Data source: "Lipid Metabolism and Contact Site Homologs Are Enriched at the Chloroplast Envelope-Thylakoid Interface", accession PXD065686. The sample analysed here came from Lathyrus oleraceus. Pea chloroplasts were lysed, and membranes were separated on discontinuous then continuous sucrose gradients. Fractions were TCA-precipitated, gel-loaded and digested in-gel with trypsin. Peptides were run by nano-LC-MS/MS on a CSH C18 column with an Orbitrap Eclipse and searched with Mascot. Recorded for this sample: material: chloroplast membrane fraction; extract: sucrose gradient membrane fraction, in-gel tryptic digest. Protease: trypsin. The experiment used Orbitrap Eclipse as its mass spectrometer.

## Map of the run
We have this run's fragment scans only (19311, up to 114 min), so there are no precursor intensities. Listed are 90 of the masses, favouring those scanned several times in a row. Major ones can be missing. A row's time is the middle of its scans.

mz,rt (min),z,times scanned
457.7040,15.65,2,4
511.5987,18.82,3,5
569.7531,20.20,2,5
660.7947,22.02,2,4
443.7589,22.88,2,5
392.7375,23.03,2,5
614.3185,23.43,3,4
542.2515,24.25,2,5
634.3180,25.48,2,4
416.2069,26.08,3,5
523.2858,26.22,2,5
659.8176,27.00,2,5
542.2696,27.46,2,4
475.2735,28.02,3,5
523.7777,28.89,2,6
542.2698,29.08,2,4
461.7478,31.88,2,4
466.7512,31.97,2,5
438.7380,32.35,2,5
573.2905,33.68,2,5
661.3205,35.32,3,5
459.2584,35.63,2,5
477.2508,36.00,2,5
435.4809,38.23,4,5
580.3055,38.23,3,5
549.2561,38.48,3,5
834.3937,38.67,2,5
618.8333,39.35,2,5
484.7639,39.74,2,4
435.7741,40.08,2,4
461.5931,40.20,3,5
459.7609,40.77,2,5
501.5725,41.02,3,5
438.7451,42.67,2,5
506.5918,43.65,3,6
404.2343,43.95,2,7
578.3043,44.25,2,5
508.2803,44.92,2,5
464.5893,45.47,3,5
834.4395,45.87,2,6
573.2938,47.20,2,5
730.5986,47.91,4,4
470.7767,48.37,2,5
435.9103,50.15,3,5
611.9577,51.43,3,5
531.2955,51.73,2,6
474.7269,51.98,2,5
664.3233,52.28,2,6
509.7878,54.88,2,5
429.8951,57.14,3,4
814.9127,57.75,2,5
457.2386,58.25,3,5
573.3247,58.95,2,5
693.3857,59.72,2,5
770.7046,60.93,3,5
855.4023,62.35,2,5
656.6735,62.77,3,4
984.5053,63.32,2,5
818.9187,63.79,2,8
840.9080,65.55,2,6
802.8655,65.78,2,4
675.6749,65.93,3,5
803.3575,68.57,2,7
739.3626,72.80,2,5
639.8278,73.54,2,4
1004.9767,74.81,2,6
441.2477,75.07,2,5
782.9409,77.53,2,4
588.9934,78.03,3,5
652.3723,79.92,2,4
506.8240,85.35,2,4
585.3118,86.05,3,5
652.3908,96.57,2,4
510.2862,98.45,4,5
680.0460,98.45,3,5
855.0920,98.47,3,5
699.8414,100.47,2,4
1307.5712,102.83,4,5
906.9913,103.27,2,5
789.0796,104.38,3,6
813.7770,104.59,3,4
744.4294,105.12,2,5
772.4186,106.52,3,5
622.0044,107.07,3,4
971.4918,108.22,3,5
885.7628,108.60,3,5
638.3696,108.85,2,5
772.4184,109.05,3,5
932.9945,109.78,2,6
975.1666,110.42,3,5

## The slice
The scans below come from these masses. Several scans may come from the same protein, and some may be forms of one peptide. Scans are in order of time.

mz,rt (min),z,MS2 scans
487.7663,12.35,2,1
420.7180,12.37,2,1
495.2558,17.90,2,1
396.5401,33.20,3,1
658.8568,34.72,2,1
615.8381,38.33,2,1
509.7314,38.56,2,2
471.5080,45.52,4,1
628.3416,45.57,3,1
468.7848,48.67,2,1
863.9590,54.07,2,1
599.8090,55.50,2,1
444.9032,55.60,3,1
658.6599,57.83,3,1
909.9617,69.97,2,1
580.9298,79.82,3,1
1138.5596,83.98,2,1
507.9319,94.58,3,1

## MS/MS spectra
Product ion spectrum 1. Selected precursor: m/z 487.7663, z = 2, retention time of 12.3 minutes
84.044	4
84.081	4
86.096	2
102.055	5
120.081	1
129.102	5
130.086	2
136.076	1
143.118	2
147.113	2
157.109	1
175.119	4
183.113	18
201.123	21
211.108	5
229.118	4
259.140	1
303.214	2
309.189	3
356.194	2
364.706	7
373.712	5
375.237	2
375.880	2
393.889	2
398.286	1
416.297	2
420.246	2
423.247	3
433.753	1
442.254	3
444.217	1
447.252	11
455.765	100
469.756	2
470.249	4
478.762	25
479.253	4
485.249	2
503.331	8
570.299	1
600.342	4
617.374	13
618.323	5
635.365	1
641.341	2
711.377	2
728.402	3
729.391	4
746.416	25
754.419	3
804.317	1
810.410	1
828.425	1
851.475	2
Ranked matches:
1. EVENSLRK, confident, 99%
Protein: ATP-dependent zinc metalloprotease FTSH 12 (KIW84_044279, A0A9D4XHG0)
Ion assignments: imm(E-H2O) (84.044), imm(K-NH3) (84.081), imm(L/I) (86.096), a(1) (102.055), y(1)-H2O (129.102), y(1)-NH3 (130.086), y(1) (147.113), a(2) (201.123), b(2)-H2O (211.108), b(2) (229.118), y(2) (303.214), y(5)^2 (309.189), y(6)-H2O^2 (364.706), y(6)^2 (373.712), y(3)-H2O (398.286), y(3) (416.297), y(7)^2 (423.247), prec-H2O^2 (478.762), prec-NH3^2 (479.253), y(4) (503.331), y(5)-NH3 (600.342), y(5) (617.374), y(6)-H2O (728.402), y(6)-NH3 (729.391), y(6) (746.416), b(7)-H2O (810.410), b(7) (828.425)

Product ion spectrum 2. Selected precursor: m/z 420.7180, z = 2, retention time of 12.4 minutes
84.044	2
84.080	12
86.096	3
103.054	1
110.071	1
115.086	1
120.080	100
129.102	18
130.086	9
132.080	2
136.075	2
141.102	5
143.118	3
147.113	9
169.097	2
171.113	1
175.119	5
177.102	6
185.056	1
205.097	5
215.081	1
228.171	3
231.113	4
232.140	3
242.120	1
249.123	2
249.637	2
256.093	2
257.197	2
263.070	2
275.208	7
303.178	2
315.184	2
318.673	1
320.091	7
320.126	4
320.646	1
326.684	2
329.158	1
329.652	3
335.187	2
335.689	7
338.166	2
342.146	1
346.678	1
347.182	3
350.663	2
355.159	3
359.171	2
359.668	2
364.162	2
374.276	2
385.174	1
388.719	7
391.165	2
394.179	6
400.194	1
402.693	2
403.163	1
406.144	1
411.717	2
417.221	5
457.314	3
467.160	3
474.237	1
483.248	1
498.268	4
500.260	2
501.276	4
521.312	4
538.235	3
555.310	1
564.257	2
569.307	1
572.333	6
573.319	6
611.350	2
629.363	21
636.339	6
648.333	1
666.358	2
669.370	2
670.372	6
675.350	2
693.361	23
Ranked matches:
1. FGDM[Oxidation]VKK, confident, 99%
Protein: ATP-dependent zinc metalloprotease FTSH 12 (KIW84_044279, A0A9D4XHG0)
Ion assignments: imm(K-NH3) (84.080), imm(F) (120.080), y(1)-H2O (129.102), y(1)-NH3 (130.086), y(1) (147.113), a(2) (177.102), b(2) (205.097), internal VK (228.171), y(2)-H2O (257.197), internal DM[Oxidation] (263.070), y(2) (275.208), y(6)-CH4SO^2 (315.184), y(5)^2 (318.673), internal GDM[Oxidation] (320.091), b(3) (320.126), y(6)^2 (347.182), y(3) (374.276), prec-CH4SO^2 (388.719), b(4)-CH4SO (403.163), prec-H2O^2 (411.717), y(4)-CH4SO (457.314), b(4) (467.160), y(4) (521.312), y(6)-CH4SO (629.363), y(5) (636.339), y(6)-H2O (675.350), y(6) (693.361)

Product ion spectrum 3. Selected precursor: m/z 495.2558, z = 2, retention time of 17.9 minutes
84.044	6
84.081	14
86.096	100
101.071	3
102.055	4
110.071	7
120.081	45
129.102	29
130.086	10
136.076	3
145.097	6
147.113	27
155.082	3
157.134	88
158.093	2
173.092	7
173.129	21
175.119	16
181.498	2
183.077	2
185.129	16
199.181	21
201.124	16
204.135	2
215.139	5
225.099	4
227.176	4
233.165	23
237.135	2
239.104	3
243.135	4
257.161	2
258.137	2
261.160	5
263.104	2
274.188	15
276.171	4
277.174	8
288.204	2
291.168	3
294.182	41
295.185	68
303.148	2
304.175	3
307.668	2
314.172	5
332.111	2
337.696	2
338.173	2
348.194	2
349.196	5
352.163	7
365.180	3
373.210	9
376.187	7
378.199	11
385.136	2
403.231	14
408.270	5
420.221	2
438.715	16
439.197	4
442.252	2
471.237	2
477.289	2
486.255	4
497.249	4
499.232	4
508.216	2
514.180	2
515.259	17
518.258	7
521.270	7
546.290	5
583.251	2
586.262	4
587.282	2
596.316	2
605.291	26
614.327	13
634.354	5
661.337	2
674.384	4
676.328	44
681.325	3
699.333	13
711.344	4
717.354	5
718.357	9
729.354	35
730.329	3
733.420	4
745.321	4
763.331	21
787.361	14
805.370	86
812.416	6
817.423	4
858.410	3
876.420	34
Ranked matches:
1. IFDVHSSGK, confident, 99%
Protein: ATP-dependent zinc metalloprotease FTSH 12 (KIW84_044279, A0A9D4XHG0)
Ion assignments: imm(K-NH3) (84.081), imm(L/I) (86.096), imm(H) (110.071), imm(F) (120.081), y(1)-H2O (129.102), y(1)-NH3 (130.086), y(1) (147.113), y(2) (204.135), a(2) (233.165), b(2) (261.160), y(3) (291.168), y(6)^2 (307.668), a(3) (348.194), internal DVH (352.163), y(7)^2 (365.180), b(3) (376.187), y(4) (378.199), y(8)^2 (438.715), internal DVHS (439.197), prec-H2O^2 (486.255), y(5)-H2O (497.249), internal FDVH (499.232), y(5) (515.259), y(6)-H2O (596.316), y(6) (614.327), y(7)-H2O (711.344), y(7) (729.354), y(8)-H2O (858.410), y(8) (876.420)
Further peaks fit a co-eluting peptide: AIEASDEVR [z=2] - y(1) (175.119), b(2) (185.129), y(2) (274.188), b(3) (314.172), y(3) (403.231), y(4) (518.258), y(5) (605.291), y(6) (676.328), y(7) (805.370)

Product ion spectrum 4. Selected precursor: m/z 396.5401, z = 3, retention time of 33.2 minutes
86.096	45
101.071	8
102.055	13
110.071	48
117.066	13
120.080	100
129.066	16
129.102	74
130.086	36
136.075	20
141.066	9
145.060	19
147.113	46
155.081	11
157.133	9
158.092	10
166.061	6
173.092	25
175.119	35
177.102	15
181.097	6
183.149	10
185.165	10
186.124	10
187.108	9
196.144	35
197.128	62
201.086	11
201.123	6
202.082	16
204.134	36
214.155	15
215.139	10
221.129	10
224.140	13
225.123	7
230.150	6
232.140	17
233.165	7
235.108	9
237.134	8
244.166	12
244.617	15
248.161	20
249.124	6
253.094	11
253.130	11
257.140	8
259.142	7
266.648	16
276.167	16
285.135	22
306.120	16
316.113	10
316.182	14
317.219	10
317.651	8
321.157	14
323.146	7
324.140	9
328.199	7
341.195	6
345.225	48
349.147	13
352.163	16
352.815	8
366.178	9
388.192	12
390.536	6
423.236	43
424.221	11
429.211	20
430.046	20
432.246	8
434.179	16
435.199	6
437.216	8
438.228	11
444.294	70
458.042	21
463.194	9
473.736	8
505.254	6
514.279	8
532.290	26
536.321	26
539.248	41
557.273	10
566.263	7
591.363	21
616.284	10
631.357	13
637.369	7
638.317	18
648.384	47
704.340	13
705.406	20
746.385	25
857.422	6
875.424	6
Ranked matches:
1. QLAEDVHFTK, confident, 99%
Protein: ATP-dependent zinc metalloprotease FTSH 12 (KIW84_044279, A0A9D4XHG0)
Ion assignments: imm(L/I) (86.096), a(1) (101.071), imm(E) (102.055), imm(H) (110.071), imm(F) (120.080), y(1)-H2O (129.102), y(1)-NH3 (130.086), y(1) (147.113), a(2) (214.155), b(2)-H2O (224.140), b(2)-NH3 (225.123), y(2)-H2O (230.150), y(2) (248.161), y(4)^2 (266.648), internal AED (316.113), y(5)^2 (316.182), internal DVH (352.163), b(7)-H2O^2 (388.192), prec-H2O^3 (390.536), b(4)-H2O (424.221), y(7)-H2O^2 (429.211), y(8)^2 (473.736), y(4)-H2O (514.279), y(4) (532.290), b(5)-H2O (539.248), y(5) (631.357), b(6)-H2O (638.317), y(6) (746.385), y(7)-H2O (857.422), y(7) (875.424)
Further peaks fit a co-eluting peptide: SGGFVIGR [z=2] - b(2) (145.060), y(1) (175.119), b(3) (202.082), y(2) (232.140), y(3) (345.225), y(4) (444.294), y(5) (591.363), y(6) (648.384), y(7) (705.406)

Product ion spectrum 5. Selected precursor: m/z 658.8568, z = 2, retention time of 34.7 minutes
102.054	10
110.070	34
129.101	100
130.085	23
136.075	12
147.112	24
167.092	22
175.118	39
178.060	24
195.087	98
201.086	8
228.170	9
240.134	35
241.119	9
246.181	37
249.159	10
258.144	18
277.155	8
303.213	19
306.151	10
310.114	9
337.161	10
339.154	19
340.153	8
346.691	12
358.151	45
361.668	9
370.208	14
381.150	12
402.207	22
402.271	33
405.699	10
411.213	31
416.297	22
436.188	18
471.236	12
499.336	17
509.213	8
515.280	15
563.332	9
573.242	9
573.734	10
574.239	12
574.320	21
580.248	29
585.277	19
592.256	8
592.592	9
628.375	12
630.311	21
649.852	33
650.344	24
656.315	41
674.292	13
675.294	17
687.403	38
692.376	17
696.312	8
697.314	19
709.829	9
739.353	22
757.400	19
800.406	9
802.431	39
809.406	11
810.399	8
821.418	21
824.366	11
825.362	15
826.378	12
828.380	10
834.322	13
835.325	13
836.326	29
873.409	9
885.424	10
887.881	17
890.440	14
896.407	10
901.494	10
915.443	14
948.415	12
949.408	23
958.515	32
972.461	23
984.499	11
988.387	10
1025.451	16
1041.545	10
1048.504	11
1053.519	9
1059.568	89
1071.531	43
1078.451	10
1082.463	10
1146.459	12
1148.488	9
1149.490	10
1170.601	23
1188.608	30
Ranked matches:
1. KETGVDLGDGVVK, confident, 99%
Protein: ATP-dependent zinc metalloprotease FTSH 12 (KIW84_044279, A0A9D4XHG0)
Ion assignments: imm(E) (102.054), y(1)-H2O (129.101), y(1)-NH3 (130.085), y(1) (147.112), y(2)-H2O (228.170), b(2)-H2O (240.134), b(2)-NH3 (241.119), y(2) (246.181), b(2) (258.144), y(4) (402.271), b(5) (515.280), y(6) (574.320), b(6) (630.311), prec-H2O^2 (649.852), prec-NH3^2 (650.344), y(7) (687.403), b(8) (800.406), y(8) (802.431), y(9) (901.494), b(9) (915.443), y(10) (958.515), b(10) (972.461), y(11)-H2O (1041.545), b(11)-H2O (1053.519), y(11) (1059.568), b(11) (1071.531), b(12) (1170.601), y(12) (1188.608)
Further peaks fit a co-eluting peptide: AQHGDAPFAELC[Carbamidomethyl]THC[Carbamidomethyl]EK [z=3] - b(3) (337.161), y(3) (436.188), b(5) (509.213), y(4) (573.242), b(6) (580.248), y(5) (674.292), b(8) (824.366), y(6) (834.322)

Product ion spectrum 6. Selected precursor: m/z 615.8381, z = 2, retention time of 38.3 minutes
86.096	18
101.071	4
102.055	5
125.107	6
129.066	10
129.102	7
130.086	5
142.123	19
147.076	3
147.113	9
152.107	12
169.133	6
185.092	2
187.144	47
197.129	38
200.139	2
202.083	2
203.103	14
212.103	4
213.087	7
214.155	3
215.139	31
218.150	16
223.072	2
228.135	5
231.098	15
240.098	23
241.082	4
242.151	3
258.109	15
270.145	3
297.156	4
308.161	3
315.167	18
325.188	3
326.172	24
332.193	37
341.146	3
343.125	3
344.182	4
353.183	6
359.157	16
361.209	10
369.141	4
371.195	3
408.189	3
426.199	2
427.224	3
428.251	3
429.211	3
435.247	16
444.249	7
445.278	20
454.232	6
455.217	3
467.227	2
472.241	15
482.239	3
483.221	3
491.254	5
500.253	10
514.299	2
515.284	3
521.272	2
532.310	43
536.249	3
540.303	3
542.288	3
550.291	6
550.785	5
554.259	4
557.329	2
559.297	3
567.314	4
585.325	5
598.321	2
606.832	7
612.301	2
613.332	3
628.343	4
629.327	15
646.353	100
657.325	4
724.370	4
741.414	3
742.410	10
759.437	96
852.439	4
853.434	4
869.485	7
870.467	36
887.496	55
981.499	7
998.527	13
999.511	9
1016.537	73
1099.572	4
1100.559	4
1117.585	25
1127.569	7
Ranked matches:
1. LTEQLNSLNAK, confident, 99%
Protein: ATP-dependent zinc metalloprotease FTSH 12 (KIW84_044279, A0A9D4XHG0)
Ion assignments: imm(L/I) (86.096), imm(Q) (101.071), imm(E) (102.055), y(1)-H2O (129.102), y(1)-NH3 (130.086), y(1) (147.113), a(2) (187.144), b(2)-H2O (197.129), y(2)-H2O (200.139), internal NS (202.083), internal TE-CO (203.103), internal TE-H2O (213.087), internal QL-CO (214.155), b(2) (215.139), y(2) (218.150), internal LN (228.135), internal TE (231.098), internal EQ-H2O (240.098), internal QL (242.151), internal EQ (258.109), y(3)-NH3 (315.167), b(3)-H2O (326.172), y(3) (332.193), internal TEQ-H2O (341.146), b(3) (344.182), internal EQL-H2O (353.183), internal TEQ (359.157), internal EQL (371.195), y(4)-NH3 (428.251), internal NSLN (429.211), y(8)-H2O^2 (435.247), y(8)^2 (444.249), y(4) (445.278), b(4)-H2O (454.232), b(4)-NH3 (455.217), b(4) (472.241), y(5)-H2O (514.299), y(5)-NH3 (515.284), y(5) (532.310), y(10)-H2O^2 (550.291), y(10)-NH3^2 (550.785), a(5) (557.329), y(10)^2 (559.297), b(5)-H2O (567.314), b(5) (585.325), prec-H2O^2 (606.832), y(6)-H2O (628.343), y(6)-NH3 (629.327), y(6) (646.353), y(7)-NH3 (742.410), y(7) (759.437), y(8)-H2O (869.485), y(8)-NH3 (870.467), y(8) (887.496), y(9)-H2O (998.527), y(9)-NH3 (999.511), y(9) (1016.537), y(10)-H2O (1099.572), y(10)-NH3 (1100.559), y(10) (1117.585)

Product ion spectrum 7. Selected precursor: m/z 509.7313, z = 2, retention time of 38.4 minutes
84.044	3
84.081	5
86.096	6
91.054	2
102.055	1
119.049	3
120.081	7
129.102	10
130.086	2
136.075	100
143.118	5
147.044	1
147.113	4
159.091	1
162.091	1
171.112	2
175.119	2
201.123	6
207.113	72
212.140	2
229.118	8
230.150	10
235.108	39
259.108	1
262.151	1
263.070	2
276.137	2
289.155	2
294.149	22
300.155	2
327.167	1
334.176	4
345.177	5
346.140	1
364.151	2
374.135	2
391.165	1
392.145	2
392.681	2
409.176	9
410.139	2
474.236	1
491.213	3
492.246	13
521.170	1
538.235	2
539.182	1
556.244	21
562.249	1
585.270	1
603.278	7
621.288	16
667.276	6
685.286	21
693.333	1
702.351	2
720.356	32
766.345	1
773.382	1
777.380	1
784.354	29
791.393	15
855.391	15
Ranked matches:
1. YAVEFDM[Oxidation]K, confident, 99%
Protein: ATP-dependent zinc metalloprotease FTSH 12 (KIW84_044279, A0A9D4XHG0)
Ion assignments: imm(E-H2O) (84.044), imm(K-NH3) (84.081), imm(E) (102.055), imm(F) (120.081), y(1)-H2O (129.102), y(1)-NH3 (130.086), imm(Y) (136.075), internal AV-CO (143.118), y(1) (147.113), internal AV (171.112), internal VE-CO (201.123), a(2) (207.113), internal VE (229.118), y(2)-CH4SO (230.150), b(2) (235.108), internal DM[Oxidation] (263.070), y(2)-H2O (276.137), y(2) (294.149), internal AVE (300.155), b(3) (334.176), y(3)-CH4SO (345.177), y(3)-H2O (391.165), y(3)-NH3 (392.145), y(6)^2 (392.681), y(3) (409.176), internal FDM[Oxidation] (410.139), internal VEFD (491.213), y(4)-CH4SO (492.246), y(4)-H2O (538.235), internal EFDM[Oxidation] (539.182), y(4) (556.244), y(5)-CH4SO (621.288), y(5)-H2O (667.276), y(5) (685.286), y(6)-CH4SO (720.356), y(6)-H2O (766.345), y(6) (784.354), y(7)-CH4SO (791.393), y(7) (855.391)

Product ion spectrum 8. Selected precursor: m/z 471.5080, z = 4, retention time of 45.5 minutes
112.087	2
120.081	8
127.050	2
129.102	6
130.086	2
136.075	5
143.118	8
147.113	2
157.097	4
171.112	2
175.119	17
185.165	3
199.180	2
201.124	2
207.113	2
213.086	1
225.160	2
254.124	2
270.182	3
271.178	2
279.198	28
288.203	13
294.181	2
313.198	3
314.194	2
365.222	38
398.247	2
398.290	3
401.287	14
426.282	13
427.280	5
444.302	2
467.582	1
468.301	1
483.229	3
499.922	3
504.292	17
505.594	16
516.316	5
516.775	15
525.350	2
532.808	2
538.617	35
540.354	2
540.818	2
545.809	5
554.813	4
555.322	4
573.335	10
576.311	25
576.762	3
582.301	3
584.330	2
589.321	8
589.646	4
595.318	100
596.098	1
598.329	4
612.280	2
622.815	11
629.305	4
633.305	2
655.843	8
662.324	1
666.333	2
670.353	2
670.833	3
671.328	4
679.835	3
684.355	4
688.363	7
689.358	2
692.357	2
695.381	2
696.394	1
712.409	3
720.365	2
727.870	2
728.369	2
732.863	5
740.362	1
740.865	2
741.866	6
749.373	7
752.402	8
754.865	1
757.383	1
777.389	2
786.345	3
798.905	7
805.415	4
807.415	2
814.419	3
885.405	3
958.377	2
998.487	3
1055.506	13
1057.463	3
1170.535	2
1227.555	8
Ranked matches: unidentified

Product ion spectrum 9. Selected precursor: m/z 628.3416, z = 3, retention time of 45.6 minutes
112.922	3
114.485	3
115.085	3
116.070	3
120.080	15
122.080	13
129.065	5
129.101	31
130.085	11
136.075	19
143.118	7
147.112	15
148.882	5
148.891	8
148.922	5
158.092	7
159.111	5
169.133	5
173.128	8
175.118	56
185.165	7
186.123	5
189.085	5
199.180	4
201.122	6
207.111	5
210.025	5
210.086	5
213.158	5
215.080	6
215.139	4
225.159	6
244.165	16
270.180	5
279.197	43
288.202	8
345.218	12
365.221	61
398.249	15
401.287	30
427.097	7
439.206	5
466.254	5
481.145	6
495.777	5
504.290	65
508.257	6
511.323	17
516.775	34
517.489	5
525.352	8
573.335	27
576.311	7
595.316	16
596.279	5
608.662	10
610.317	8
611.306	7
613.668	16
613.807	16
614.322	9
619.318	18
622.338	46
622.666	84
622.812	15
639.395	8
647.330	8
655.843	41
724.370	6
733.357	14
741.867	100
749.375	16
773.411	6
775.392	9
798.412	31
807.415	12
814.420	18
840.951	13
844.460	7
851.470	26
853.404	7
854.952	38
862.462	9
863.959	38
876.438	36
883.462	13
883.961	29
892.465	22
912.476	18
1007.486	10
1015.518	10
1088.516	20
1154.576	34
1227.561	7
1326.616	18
Ranked matches:
1. RVGLVNRPDTSDGDLIR, confident, 99%
Protein: ATP-dependent zinc metalloprotease FTSH 12 (KIW84_044279, A0A9D4XHG0)
Ion assignments: b(2)-NH3^2 (120.080), y(1)-NH3 (158.092), y(1) (175.118), internal LV-CO (185.165), internal TS (189.085), internal LV (213.158), internal VGL (270.180), y(2) (288.202), b(7)^2 (398.249), y(3) (401.287), b(9)-NH3^2 (495.777), b(9)^2 (504.290), b(5) (525.352), y(5) (573.335), y(11)-H2O^2 (613.807), prec-H2O^3 (622.338), prec-NH3^3 (622.666), y(11)^2 (622.812), b(6) (639.395), b(12)-NH3^2 (647.330), b(12)^2 (655.843), b(14)-NH3^2 (733.357), b(14)^2 (741.867), y(7) (775.392), b(15)^2 (798.412), y(15)^2 (814.420), b(16)^2 (854.952), y(16)^2 (863.959), y(8) (876.438), y(10) (1088.516)

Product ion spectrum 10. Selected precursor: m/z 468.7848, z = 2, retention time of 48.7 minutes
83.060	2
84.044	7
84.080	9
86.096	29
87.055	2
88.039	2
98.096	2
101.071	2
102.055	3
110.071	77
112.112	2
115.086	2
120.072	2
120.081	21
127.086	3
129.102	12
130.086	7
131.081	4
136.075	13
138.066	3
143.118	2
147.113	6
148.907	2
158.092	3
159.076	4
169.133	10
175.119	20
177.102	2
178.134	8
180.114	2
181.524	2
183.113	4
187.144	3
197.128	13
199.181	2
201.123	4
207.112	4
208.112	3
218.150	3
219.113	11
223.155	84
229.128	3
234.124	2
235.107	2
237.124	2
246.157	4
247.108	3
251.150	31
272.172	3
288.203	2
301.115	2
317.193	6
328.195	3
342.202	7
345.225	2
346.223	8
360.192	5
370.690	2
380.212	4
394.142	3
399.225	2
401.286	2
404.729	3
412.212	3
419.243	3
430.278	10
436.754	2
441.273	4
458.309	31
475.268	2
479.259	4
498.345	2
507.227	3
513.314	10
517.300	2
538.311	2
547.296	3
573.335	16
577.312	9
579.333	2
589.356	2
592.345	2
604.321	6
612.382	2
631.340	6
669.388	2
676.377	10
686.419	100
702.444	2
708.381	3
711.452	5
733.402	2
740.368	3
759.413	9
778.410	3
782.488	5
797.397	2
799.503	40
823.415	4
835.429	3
Ranked matches:
1. HILDLVAR, confident, 99%
Protein: ATP-dependent zinc metalloprotease FTSH 12 (KIW84_044279, A0A9D4XHG0)
Ion assignments: imm(L/I) (86.096), imm(D) (88.039), imm(H) (110.071), y(1)-NH3 (158.092), y(1) (175.119), a(2) (223.155), y(2)-NH3 (229.128), y(2) (246.157), b(2) (251.150), y(3)-NH3 (328.195), internal ILD (342.202), y(3) (345.225), b(3)-H2O (346.223), internal DLVA (399.225), internal LDLV (441.273), y(4) (458.309), b(4) (479.259), y(5) (573.335), b(5) (592.345), y(6)-NH3 (669.388), y(6) (686.419), y(7) (799.503)

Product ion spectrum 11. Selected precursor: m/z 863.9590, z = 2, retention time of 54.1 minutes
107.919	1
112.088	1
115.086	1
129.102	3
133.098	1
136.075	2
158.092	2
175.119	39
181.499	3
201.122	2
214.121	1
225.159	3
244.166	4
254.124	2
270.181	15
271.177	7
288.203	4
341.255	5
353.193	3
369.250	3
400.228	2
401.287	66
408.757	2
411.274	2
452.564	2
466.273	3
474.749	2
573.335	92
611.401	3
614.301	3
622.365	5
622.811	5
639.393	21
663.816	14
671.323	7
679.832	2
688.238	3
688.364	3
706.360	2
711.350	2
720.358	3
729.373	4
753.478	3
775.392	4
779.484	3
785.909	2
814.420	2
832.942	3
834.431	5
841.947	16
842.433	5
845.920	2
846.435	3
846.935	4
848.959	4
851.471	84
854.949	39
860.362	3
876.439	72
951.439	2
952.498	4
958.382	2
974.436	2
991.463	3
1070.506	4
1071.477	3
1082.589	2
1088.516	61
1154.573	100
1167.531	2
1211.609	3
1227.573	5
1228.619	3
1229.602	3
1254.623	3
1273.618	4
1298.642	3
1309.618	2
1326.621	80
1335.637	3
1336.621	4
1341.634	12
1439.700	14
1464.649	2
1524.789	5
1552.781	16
Relative to scan 9, the neutral mass is about 156.10 Da lighter. Recurring here: that scan's y(2), y(3), y(5), y(7), y(8), y(10), y(11)^2 and y(15)^2. Moved by the same mass, divided by the ion's charge: that scan's b(5) to 369.250 (b(4) here), b(14)^2 to 663.816 (b(13)^2 here), b(15)^2 to 720.358 (b(14)^2 here), y(16)^2 to 785.909 (y(14)^2 here).
Ranked matches:
1. VGLVNRPDTSDGDLIR, confident, 99%
Protein: ATP-dependent zinc metalloprotease FTSH 12 (KIW84_044279, A0A9D4XHG0)
Ion assignments: imm(R-NH3) (112.088), a(2) (129.102), y(1)-NH3 (158.092), y(1) (175.119), b(3) (270.181), y(2)-NH3 (271.177), y(2) (288.203), a(4) (341.255), b(4) (369.250), y(3) (401.287), b(5)-NH3 (466.273), y(5) (573.335), a(6) (611.401), y(11)-NH3^2 (614.301), b(6)-NH3 (622.365), y(11)^2 (622.811), b(6) (639.393), b(13)^2 (663.816), y(6)-NH3 (671.323), y(12)^2 (679.832), y(6) (688.364), b(14)-H2O^2 (711.350), b(14)^2 (720.358), y(13)^2 (729.373), y(7) (775.392), y(14)^2 (785.909), y(15)^2 (814.420), b(8)-NH3 (834.431), b(8) (851.471), prec-H2O^2 (854.949), y(8) (876.439), y(9)-NH3 (974.436), y(9) (991.463), y(10)-H2O (1070.506), y(10)-NH3 (1071.477), y(10) (1088.516), b(11) (1154.573), b(12) (1211.609), y(11)-NH3 (1227.573), b(13)-NH3 (1309.618), b(13) (1326.621), y(12)-NH3 (1341.634), b(14) (1439.700), a(15) (1524.789), b(15) (1552.781)

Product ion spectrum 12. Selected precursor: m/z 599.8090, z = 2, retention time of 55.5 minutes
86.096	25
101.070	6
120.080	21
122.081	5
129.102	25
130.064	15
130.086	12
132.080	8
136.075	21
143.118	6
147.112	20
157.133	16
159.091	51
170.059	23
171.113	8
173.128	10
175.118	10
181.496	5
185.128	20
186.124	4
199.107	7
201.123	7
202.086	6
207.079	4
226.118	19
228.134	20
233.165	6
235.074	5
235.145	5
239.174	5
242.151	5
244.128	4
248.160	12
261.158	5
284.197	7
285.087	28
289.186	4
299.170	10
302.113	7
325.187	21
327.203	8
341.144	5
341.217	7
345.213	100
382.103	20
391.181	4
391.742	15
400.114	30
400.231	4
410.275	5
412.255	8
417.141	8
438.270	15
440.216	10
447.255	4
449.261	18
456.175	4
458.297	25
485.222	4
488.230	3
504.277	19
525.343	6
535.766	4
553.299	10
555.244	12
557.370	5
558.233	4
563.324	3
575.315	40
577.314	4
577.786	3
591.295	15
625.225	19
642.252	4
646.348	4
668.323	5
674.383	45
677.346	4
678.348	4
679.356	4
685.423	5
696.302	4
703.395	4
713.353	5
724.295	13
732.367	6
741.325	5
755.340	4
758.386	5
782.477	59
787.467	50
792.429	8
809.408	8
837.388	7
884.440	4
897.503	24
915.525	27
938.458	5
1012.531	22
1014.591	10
Ranked matches:
1. WDDPQVIPTK, confident, 99%
Protein: ATP-dependent zinc metalloprotease FTSH 12 (KIW84_044279, A0A9D4XHG0)
Ion assignments: imm(L/I) (86.096), imm(Q) (101.070), y(1)-H2O (129.102), y(1)-NH3 (130.086), y(1) (147.112), imm(W) (159.091), y(2) (248.160), b(2) (302.113), internal PQV (325.187), y(3)-H2O (327.203), internal DPQ (341.144), internal QVI (341.217), y(3) (345.213), y(7)^2 (391.742), b(3) (417.141), internal PQVI (438.270), internal DPQV (440.216), internal DDPQ (456.175), y(4) (458.297), y(5) (557.370), prec-NH3^2 (591.295), b(5)-NH3 (625.225), b(5) (642.252), y(6) (685.423), b(6)-NH3 (724.295), b(6) (741.325), y(7) (782.477), y(8) (897.503), y(9) (1012.531)
Further peaks fit a co-eluting peptide: LAVQLVAGGSGVK [z=2] - b(2) (185.128), b(3) (284.197), b(4) (412.255), y(5) (447.255), y(6) (504.277), b(5) (525.343), y(7) (575.315), y(8) (674.383), y(9) (787.467), y(10) (915.525), y(11) (1014.591)

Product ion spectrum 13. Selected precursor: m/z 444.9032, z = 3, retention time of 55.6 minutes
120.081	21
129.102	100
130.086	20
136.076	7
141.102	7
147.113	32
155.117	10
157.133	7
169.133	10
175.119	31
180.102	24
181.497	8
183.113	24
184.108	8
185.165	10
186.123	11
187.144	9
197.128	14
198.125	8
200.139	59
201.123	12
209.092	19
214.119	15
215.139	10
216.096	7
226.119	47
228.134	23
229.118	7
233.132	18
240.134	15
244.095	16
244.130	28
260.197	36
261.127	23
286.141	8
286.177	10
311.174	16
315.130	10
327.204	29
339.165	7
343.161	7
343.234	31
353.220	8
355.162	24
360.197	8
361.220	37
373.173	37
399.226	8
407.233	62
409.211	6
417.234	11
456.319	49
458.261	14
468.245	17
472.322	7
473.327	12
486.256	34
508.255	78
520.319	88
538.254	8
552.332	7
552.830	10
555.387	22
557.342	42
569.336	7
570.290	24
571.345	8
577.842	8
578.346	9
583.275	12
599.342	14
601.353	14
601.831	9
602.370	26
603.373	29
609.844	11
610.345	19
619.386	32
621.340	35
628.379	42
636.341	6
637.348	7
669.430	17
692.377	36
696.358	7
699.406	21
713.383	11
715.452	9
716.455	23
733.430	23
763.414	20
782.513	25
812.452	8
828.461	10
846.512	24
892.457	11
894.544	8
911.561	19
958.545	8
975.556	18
Ranked matches:
1. NLVNEAAIM[Oxidation]SVR, confident, 99%
Protein: ATP-dependent zinc metalloprotease FTSH 12 (KIW84_044279, A0A9D4XHG0)
Ion assignments: y(1) (175.119), a(2) (200.139), b(2) (228.134), y(5)^2 (311.174), b(3) (327.204), y(3) (361.220), y(4) (508.255), y(5)-CH4SO (557.342), b(5) (570.290), y(5) (621.340), y(6)-CH4SO (628.379), y(6) (692.377), y(7) (763.414), y(8)-CH4SO (828.461), y(8) (892.457)
Further peaks fit a co-eluting peptide: IDKELNVIM[Oxidation]IK [z=3] - y(1) (147.113), b(2) (229.118), y(2) (260.197), y(3) (407.233), b(4) (486.256), y(4) (520.319), b(5) (599.342), y(5) (619.386), b(6) (713.383), y(6) (733.430), b(7) (812.452), y(7) (846.512), y(8) (975.556)

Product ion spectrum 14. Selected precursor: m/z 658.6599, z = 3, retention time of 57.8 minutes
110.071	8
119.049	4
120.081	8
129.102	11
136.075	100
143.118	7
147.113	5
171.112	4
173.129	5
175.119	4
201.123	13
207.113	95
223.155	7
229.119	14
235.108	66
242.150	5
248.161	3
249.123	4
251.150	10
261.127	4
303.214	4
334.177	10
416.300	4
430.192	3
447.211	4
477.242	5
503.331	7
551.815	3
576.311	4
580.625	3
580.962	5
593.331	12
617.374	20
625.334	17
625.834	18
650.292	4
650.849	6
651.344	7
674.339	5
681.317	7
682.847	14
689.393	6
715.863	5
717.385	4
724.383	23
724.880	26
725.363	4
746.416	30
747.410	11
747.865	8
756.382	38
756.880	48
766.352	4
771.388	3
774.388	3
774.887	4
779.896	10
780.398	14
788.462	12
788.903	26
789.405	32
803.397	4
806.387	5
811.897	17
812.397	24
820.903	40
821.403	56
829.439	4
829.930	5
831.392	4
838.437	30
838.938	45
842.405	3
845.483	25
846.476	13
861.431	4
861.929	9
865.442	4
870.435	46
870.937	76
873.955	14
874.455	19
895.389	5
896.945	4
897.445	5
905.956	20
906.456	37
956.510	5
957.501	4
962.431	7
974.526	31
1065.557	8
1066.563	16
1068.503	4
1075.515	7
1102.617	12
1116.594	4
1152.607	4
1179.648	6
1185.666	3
Compared with scan 7, this peptide measures about 955.51 Da heavier. Shared peaks include that scan's b(2), b(3) and y(1). Shifted by that mass, divided by the ion's charge: scan 7's y(6)^2 to 870.435 (y(14)^2 here).
Ranked matches:
1. YAVEFDM[Oxidation]KEVENSLRK, confident, 99%
Protein: ATP-dependent zinc metalloprotease FTSH 12 (KIW84_044279, A0A9D4XHG0)
Ion assignments: imm(F) (120.081), y(1)-H2O (129.102), imm(Y) (136.075), internal AV-CO (143.118), y(1) (147.113), internal AV (171.112), internal SL-CO (173.129), internal SL (201.123), a(2) (207.113), internal VE (229.119), b(2) (235.108), y(2) (303.214), b(3) (334.177), y(3) (416.300), internal VENS (430.192), y(4) (503.331), y(9)^2 (551.815), y(14)^3 (580.625), y(14)^3 isotope (580.962), y(10)-CH4SO^2 (593.331), y(5) (617.374), y(10)^2 (625.334), y(10)^2 isotope (625.834), y(11)-CH4SO^2 (650.849), y(11)-NH3^2 (674.339), y(11)^2 (682.847), y(12)-CH4SO^2 (724.383), y(12)-CH4SO^2 isotope (724.880), y(6) (746.416), y(12)-NH3^2 (747.865), y(12)^2 (756.382), y(12)^2 isotope (756.880), y(13)-CH4SO^2 (788.903), y(13)-CH4SO^2 isotope (789.405), y(13)-H2O^2 (811.897), y(13)-NH3^2 (812.397), y(13)^2 (820.903), y(13)^2 isotope (821.403), y(14)-CH4SO^2 (838.437), y(14)-CH4SO^2 isotope (838.938), y(7) (845.483), y(14)-H2O^2 (861.431), y(14)-NH3^2 (861.929), y(14)^2 (870.435), y(14)^2 isotope (870.937), y(15)-CH4SO^2 (873.955), y(15)-CH4SO^2 isotope (874.455), y(15)-H2O^2 (896.945), y(15)-NH3^2 (897.445), y(15)^2 (905.956), y(15)^2 isotope (906.456), y(8)-H2O (956.510), y(8)-NH3 (957.501), y(8) (974.526), y(9) (1102.617), y(10)-CH4SO (1185.666)

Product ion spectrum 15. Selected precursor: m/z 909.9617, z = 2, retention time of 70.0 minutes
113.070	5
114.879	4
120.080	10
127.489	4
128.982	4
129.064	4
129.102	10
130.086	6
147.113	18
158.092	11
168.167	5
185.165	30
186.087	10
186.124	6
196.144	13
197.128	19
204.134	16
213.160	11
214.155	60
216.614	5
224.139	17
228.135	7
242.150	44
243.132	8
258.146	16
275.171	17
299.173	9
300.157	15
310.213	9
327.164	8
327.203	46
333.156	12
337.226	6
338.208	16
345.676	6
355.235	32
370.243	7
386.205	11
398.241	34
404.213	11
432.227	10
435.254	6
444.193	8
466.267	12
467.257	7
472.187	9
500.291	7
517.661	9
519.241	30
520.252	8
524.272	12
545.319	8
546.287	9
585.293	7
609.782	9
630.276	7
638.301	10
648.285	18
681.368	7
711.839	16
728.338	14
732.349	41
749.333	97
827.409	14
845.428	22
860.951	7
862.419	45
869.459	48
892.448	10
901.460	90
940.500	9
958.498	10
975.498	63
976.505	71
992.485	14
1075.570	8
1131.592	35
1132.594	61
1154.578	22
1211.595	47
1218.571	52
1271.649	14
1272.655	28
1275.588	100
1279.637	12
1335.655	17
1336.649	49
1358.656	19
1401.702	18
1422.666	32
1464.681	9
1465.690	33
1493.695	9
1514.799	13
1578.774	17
Ranked matches:
1. QLLEGM[Oxidation]GVLITEDEQK, confident, 99%
Protein: ATP-dependent zinc metalloprotease FTSH 12 (KIW84_044279, A0A9D4XHG0)
Ion assignments: y(1)-H2O (129.102), y(1)-NH3 (130.086), y(1) (147.113), a(2) (214.155), b(2)-H2O (224.139), b(2) (242.150), y(2)-NH3 (258.146), y(2) (275.171), internal LEG (300.157), b(3)-H2O (337.226), b(3)-NH3 (338.208), b(3) (355.235), y(3)-H2O (386.205), y(3) (404.213), b(4)-H2O (466.267), y(4) (519.241), b(5)-NH3 (524.272), y(5)-H2O (630.276), y(5) (648.285), b(7)-NH3 (728.338), y(6) (749.333), y(7) (862.419), prec-NH3^2 (901.460), y(8) (975.498), y(8) isotope (976.505), y(10) (1131.592), y(12)-CH4SO (1271.649), y(12) (1335.655), y(13) (1464.681)
Further peaks fit a co-eluting peptide: VINAFGPEM[Oxidation]IGENVEGK [z=2] - y(2) (204.134), b(2) (213.160), b(3) (327.203), b(4) (398.241), y(5) (546.287), y(7) (732.349), y(11) (1218.571), y(12) (1275.588), y(13) (1422.666), y(14) (1493.695)

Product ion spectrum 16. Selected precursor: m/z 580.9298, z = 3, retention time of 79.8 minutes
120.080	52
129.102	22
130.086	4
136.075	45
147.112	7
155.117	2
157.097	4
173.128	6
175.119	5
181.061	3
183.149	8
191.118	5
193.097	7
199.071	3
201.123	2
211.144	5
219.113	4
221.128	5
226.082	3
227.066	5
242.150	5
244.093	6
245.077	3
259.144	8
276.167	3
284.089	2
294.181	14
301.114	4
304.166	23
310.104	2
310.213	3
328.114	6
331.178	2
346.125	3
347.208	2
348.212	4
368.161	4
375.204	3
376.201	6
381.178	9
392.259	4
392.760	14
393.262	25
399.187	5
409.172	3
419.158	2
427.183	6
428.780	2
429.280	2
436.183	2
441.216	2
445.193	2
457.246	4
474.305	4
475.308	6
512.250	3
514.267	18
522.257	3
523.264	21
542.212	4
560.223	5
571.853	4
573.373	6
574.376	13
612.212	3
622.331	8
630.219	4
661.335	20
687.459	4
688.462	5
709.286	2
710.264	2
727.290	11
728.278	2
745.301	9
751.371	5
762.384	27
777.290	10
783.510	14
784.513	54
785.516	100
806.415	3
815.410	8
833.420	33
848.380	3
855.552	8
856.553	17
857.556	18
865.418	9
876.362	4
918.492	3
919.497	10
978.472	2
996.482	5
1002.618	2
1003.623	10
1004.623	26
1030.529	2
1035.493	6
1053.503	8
Ranked matches:
1. EDTVDQGYATFGYFK, confident, 99%
Protein: ATP-dependent zinc metalloprotease FTSH 12 (KIW84_044279, A0A9D4XHG0)
Ion assignments: imm(F) (120.080), y(1)-H2O (129.102), y(1)-NH3 (130.086), imm(Y) (136.075), y(1) (147.112), b(2)-H2O (227.066), b(2) (245.077), y(2) (294.181), internal DQG (301.114), b(3)-H2O (328.114), b(3) (346.125), internal FGY (368.161), b(4)-H2O (427.183), b(4) (445.193), y(3) (457.246), y(4) (514.267), b(5)-H2O (542.212), b(5) (560.223), y(5) (661.335), b(7)-H2O (727.290), b(7)-NH3 (728.278), b(7) (745.301), y(6) (762.384), y(7)-H2O (815.410), y(7) (833.420), y(8)-H2O (978.472), y(8) (996.482), y(9)-H2O (1035.493), y(9) (1053.503)
Further peaks fit a co-eluting peptide: GVFAPIVVVTR [z=2] - b(2) (157.097), y(1) (175.119), y(2) (276.167), b(3) (304.166), b(4) (375.204), y(4) (474.305), y(5) (573.373), y(7) (783.510)

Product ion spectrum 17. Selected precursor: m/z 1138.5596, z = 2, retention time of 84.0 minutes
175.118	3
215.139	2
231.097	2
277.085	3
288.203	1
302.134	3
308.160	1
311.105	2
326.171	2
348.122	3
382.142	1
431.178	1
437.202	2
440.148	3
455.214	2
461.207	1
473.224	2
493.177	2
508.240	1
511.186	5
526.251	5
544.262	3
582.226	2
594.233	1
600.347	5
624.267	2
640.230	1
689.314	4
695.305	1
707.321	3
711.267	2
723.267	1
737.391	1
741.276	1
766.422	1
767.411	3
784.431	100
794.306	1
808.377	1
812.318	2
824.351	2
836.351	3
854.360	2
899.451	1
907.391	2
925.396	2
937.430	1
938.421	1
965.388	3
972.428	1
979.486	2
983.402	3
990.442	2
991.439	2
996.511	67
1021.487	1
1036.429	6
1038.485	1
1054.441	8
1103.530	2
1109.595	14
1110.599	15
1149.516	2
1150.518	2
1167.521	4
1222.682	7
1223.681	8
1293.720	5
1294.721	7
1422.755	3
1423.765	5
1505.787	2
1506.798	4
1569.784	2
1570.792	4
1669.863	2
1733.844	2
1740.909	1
Ranked matches:
1. ELTEAYM[Oxidation]EALIPDPSPTNIR, confident, 99%
Protein: ATP-dependent zinc metalloprotease FTSH 12 (KIW84_044279, A0A9D4XHG0)
Ion assignments: y(1) (175.118), a(2) (215.139), internal TE (231.097), internal M[Oxidation]E (277.085), y(2) (288.203), internal TEA (302.134), internal YM[Oxidation] (311.105), b(3)-H2O (326.171), internal M[Oxidation]EA (348.122), internal AYM[Oxidation] (382.142), internal YM[Oxidation]E (440.148), b(4)-H2O (455.214), internal M[Oxidation]EAL (461.207), b(4) (473.224), internal EAYM[Oxidation] (511.186), b(5)-H2O (526.251), b(5) (544.262), y(5) (600.347), b(6)-H2O (689.314), b(6) (707.321), y(7)-H2O (766.422), y(7)-NH3 (767.411), y(7) (784.431), b(7)-H2O (836.351), b(7) (854.360), y(8) (899.451), b(8)-H2O (965.388), y(9)-NH3 (979.486), b(8) (983.402), b(9)-CH4SO (990.442), b(9)-CH4SO isotope (991.439), y(9) (996.511), b(9)-H2O (1036.429), b(9) (1054.441), b(10)-CH4SO (1103.530), y(10) (1109.595), y(10) isotope (1110.599), b(10)-H2O (1149.516), b(10)-H2O isotope (1150.518), b(10) (1167.521), y(11) (1222.682), y(11) isotope (1223.681), y(12) (1293.720), y(12) isotope (1294.721), y(13) (1422.755), y(13) isotope (1423.765), y(14)-CH4SO (1505.787), y(14) (1569.784)

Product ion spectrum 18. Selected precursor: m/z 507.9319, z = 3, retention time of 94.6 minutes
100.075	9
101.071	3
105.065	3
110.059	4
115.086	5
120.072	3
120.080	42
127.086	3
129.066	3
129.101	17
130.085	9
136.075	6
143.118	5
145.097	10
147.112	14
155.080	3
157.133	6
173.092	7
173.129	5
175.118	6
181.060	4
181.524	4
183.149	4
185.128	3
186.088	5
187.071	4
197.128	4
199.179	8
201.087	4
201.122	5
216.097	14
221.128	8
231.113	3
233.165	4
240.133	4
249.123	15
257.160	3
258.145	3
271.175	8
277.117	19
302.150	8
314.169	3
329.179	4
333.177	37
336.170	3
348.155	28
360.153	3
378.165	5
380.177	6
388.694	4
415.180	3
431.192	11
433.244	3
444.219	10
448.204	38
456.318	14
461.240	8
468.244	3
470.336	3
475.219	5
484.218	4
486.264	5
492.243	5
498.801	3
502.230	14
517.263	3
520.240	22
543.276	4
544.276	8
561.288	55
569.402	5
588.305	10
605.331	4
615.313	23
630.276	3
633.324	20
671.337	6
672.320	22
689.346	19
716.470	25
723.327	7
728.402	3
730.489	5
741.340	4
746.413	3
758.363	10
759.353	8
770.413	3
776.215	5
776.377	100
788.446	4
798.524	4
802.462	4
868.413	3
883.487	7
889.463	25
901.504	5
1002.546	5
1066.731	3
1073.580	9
Ranked matches:
1. ATFEALISQLDGEK, confident, 99%
Protein: ATP-dependent zinc metalloprotease FTSH 12 (KIW84_044279, A0A9D4XHG0)
Ion assignments: imm(Q) (101.071), imm(F) (120.080), y(1)-H2O (129.101), y(1)-NH3 (130.085), a(2) (145.097), y(1) (147.112), b(2)-H2O (155.080), internal AL-CO (157.133), b(2) (173.092), internal IS-CO (173.129), internal AL (185.128), internal GE (187.071), internal EA (201.087), internal IS (201.122), internal SQ (216.097), internal TF-CO (221.128), internal TF-H2O (231.113), internal TF (249.123), y(2)-H2O (258.145), internal FE (277.117), b(3)-H2O (302.150), internal EAL (314.169), internal ISQ (329.179), y(3) (333.177), y(6)-H2O^2 (336.170), internal FEA (348.155), internal TFE-H2O (360.153), internal TFE (378.165), y(7)-NH3^2 (380.177), y(7)^2 (388.694), internal LDGE (415.180), b(4)-H2O (431.192), y(4) (448.204), internal FEAL (461.240), a(5) (492.243), b(5)-H2O (502.230), b(5) (520.240), y(5)-H2O (543.276), y(5) (561.288), a(6) (605.331), b(6)-H2O (615.313), b(6) (633.324), y(6)-H2O (671.337), y(6)-NH3 (672.320), y(6) (689.346), b(7)-H2O (728.402), b(7) (746.413), y(7)-H2O (758.363), y(7)-NH3 (759.353), y(7) (776.377), y(8) (889.463), y(9) (1002.546), y(10) (1073.580)

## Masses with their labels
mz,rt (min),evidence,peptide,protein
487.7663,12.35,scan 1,EVENSLRK,ATP-dependent zinc metalloprotease FTSH 12 (A0A9D4XHG0)
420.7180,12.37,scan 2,FGDM[Oxidation]VKK,ATP-dependent zinc metalloprotease FTSH 12 (A0A9D4XHG0)
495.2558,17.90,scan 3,IFDVHSSGK,ATP-dependent zinc metalloprotease FTSH 12 (A0A9D4XHG0)
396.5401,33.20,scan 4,QLAEDVHFTK,ATP-dependent zinc metalloprotease FTSH 12 (A0A9D4XHG0)
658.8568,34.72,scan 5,KETGVDLGDGVVK,ATP-dependent zinc metalloprotease FTSH 12 (A0A9D4XHG0)
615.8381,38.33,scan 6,LTEQLNSLNAK,ATP-dependent zinc metalloprotease FTSH 12 (A0A9D4XHG0)
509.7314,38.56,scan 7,YAVEFDM[Oxidation]K,ATP-dependent zinc metalloprotease FTSH 12 (A0A9D4XHG0)
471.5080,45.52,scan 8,no label,-
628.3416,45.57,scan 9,RVGLVNRPDTSDGDLIR,ATP-dependent zinc metalloprotease FTSH 12 (A0A9D4XHG0)
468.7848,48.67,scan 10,HILDLVAR,ATP-dependent zinc metalloprotease FTSH 12 (A0A9D4XHG0)
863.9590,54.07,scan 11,VGLVNRPDTSDGDLIR,ATP-dependent zinc metalloprotease FTSH 12 (A0A9D4XHG0)
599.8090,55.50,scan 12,WDDPQVIPTK,ATP-dependent zinc metalloprotease FTSH 12 (A0A9D4XHG0)
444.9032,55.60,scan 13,NLVNEAAIM[Oxidation]SVR,ATP-dependent zinc metalloprotease FTSH 12 (A0A9D4XHG0)
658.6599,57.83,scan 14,YAVEFDM[Oxidation]KEVENSLRK,ATP-dependent zinc metalloprotease FTSH 12 (A0A9D4XHG0)
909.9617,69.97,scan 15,QLLEGM[Oxidation]GVLITEDEQK,ATP-dependent zinc metalloprotease FTSH 12 (A0A9D4XHG0)
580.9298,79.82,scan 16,EDTVDQGYATFGYFK,ATP-dependent zinc metalloprotease FTSH 12 (A0A9D4XHG0)
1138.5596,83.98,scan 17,ELTEAYM[Oxidation]EALIPDPSPTNIR,ATP-dependent zinc metalloprotease FTSH 12 (A0A9D4XHG0)
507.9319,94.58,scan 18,ATFEALISQLDGEK,ATP-dependent zinc metalloprotease FTSH 12 (A0A9D4XHG0)

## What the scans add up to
- Scans 1, 2, 3, 4, 5, 6, 7, 9, 10, 11, 12, 13, 14, 15, 16, 17 and 18: 17 peptides of ATP-dependent zinc metalloprotease FTSH 12 (KIW84_044279, A0A9D4XHG0). These scans cover residues 74-92, 167-186, 288-314, 591-604, 657-675, 690-701, 719-734, 789-803, 859-875, 878-887 and 920-927 of its 990 residues.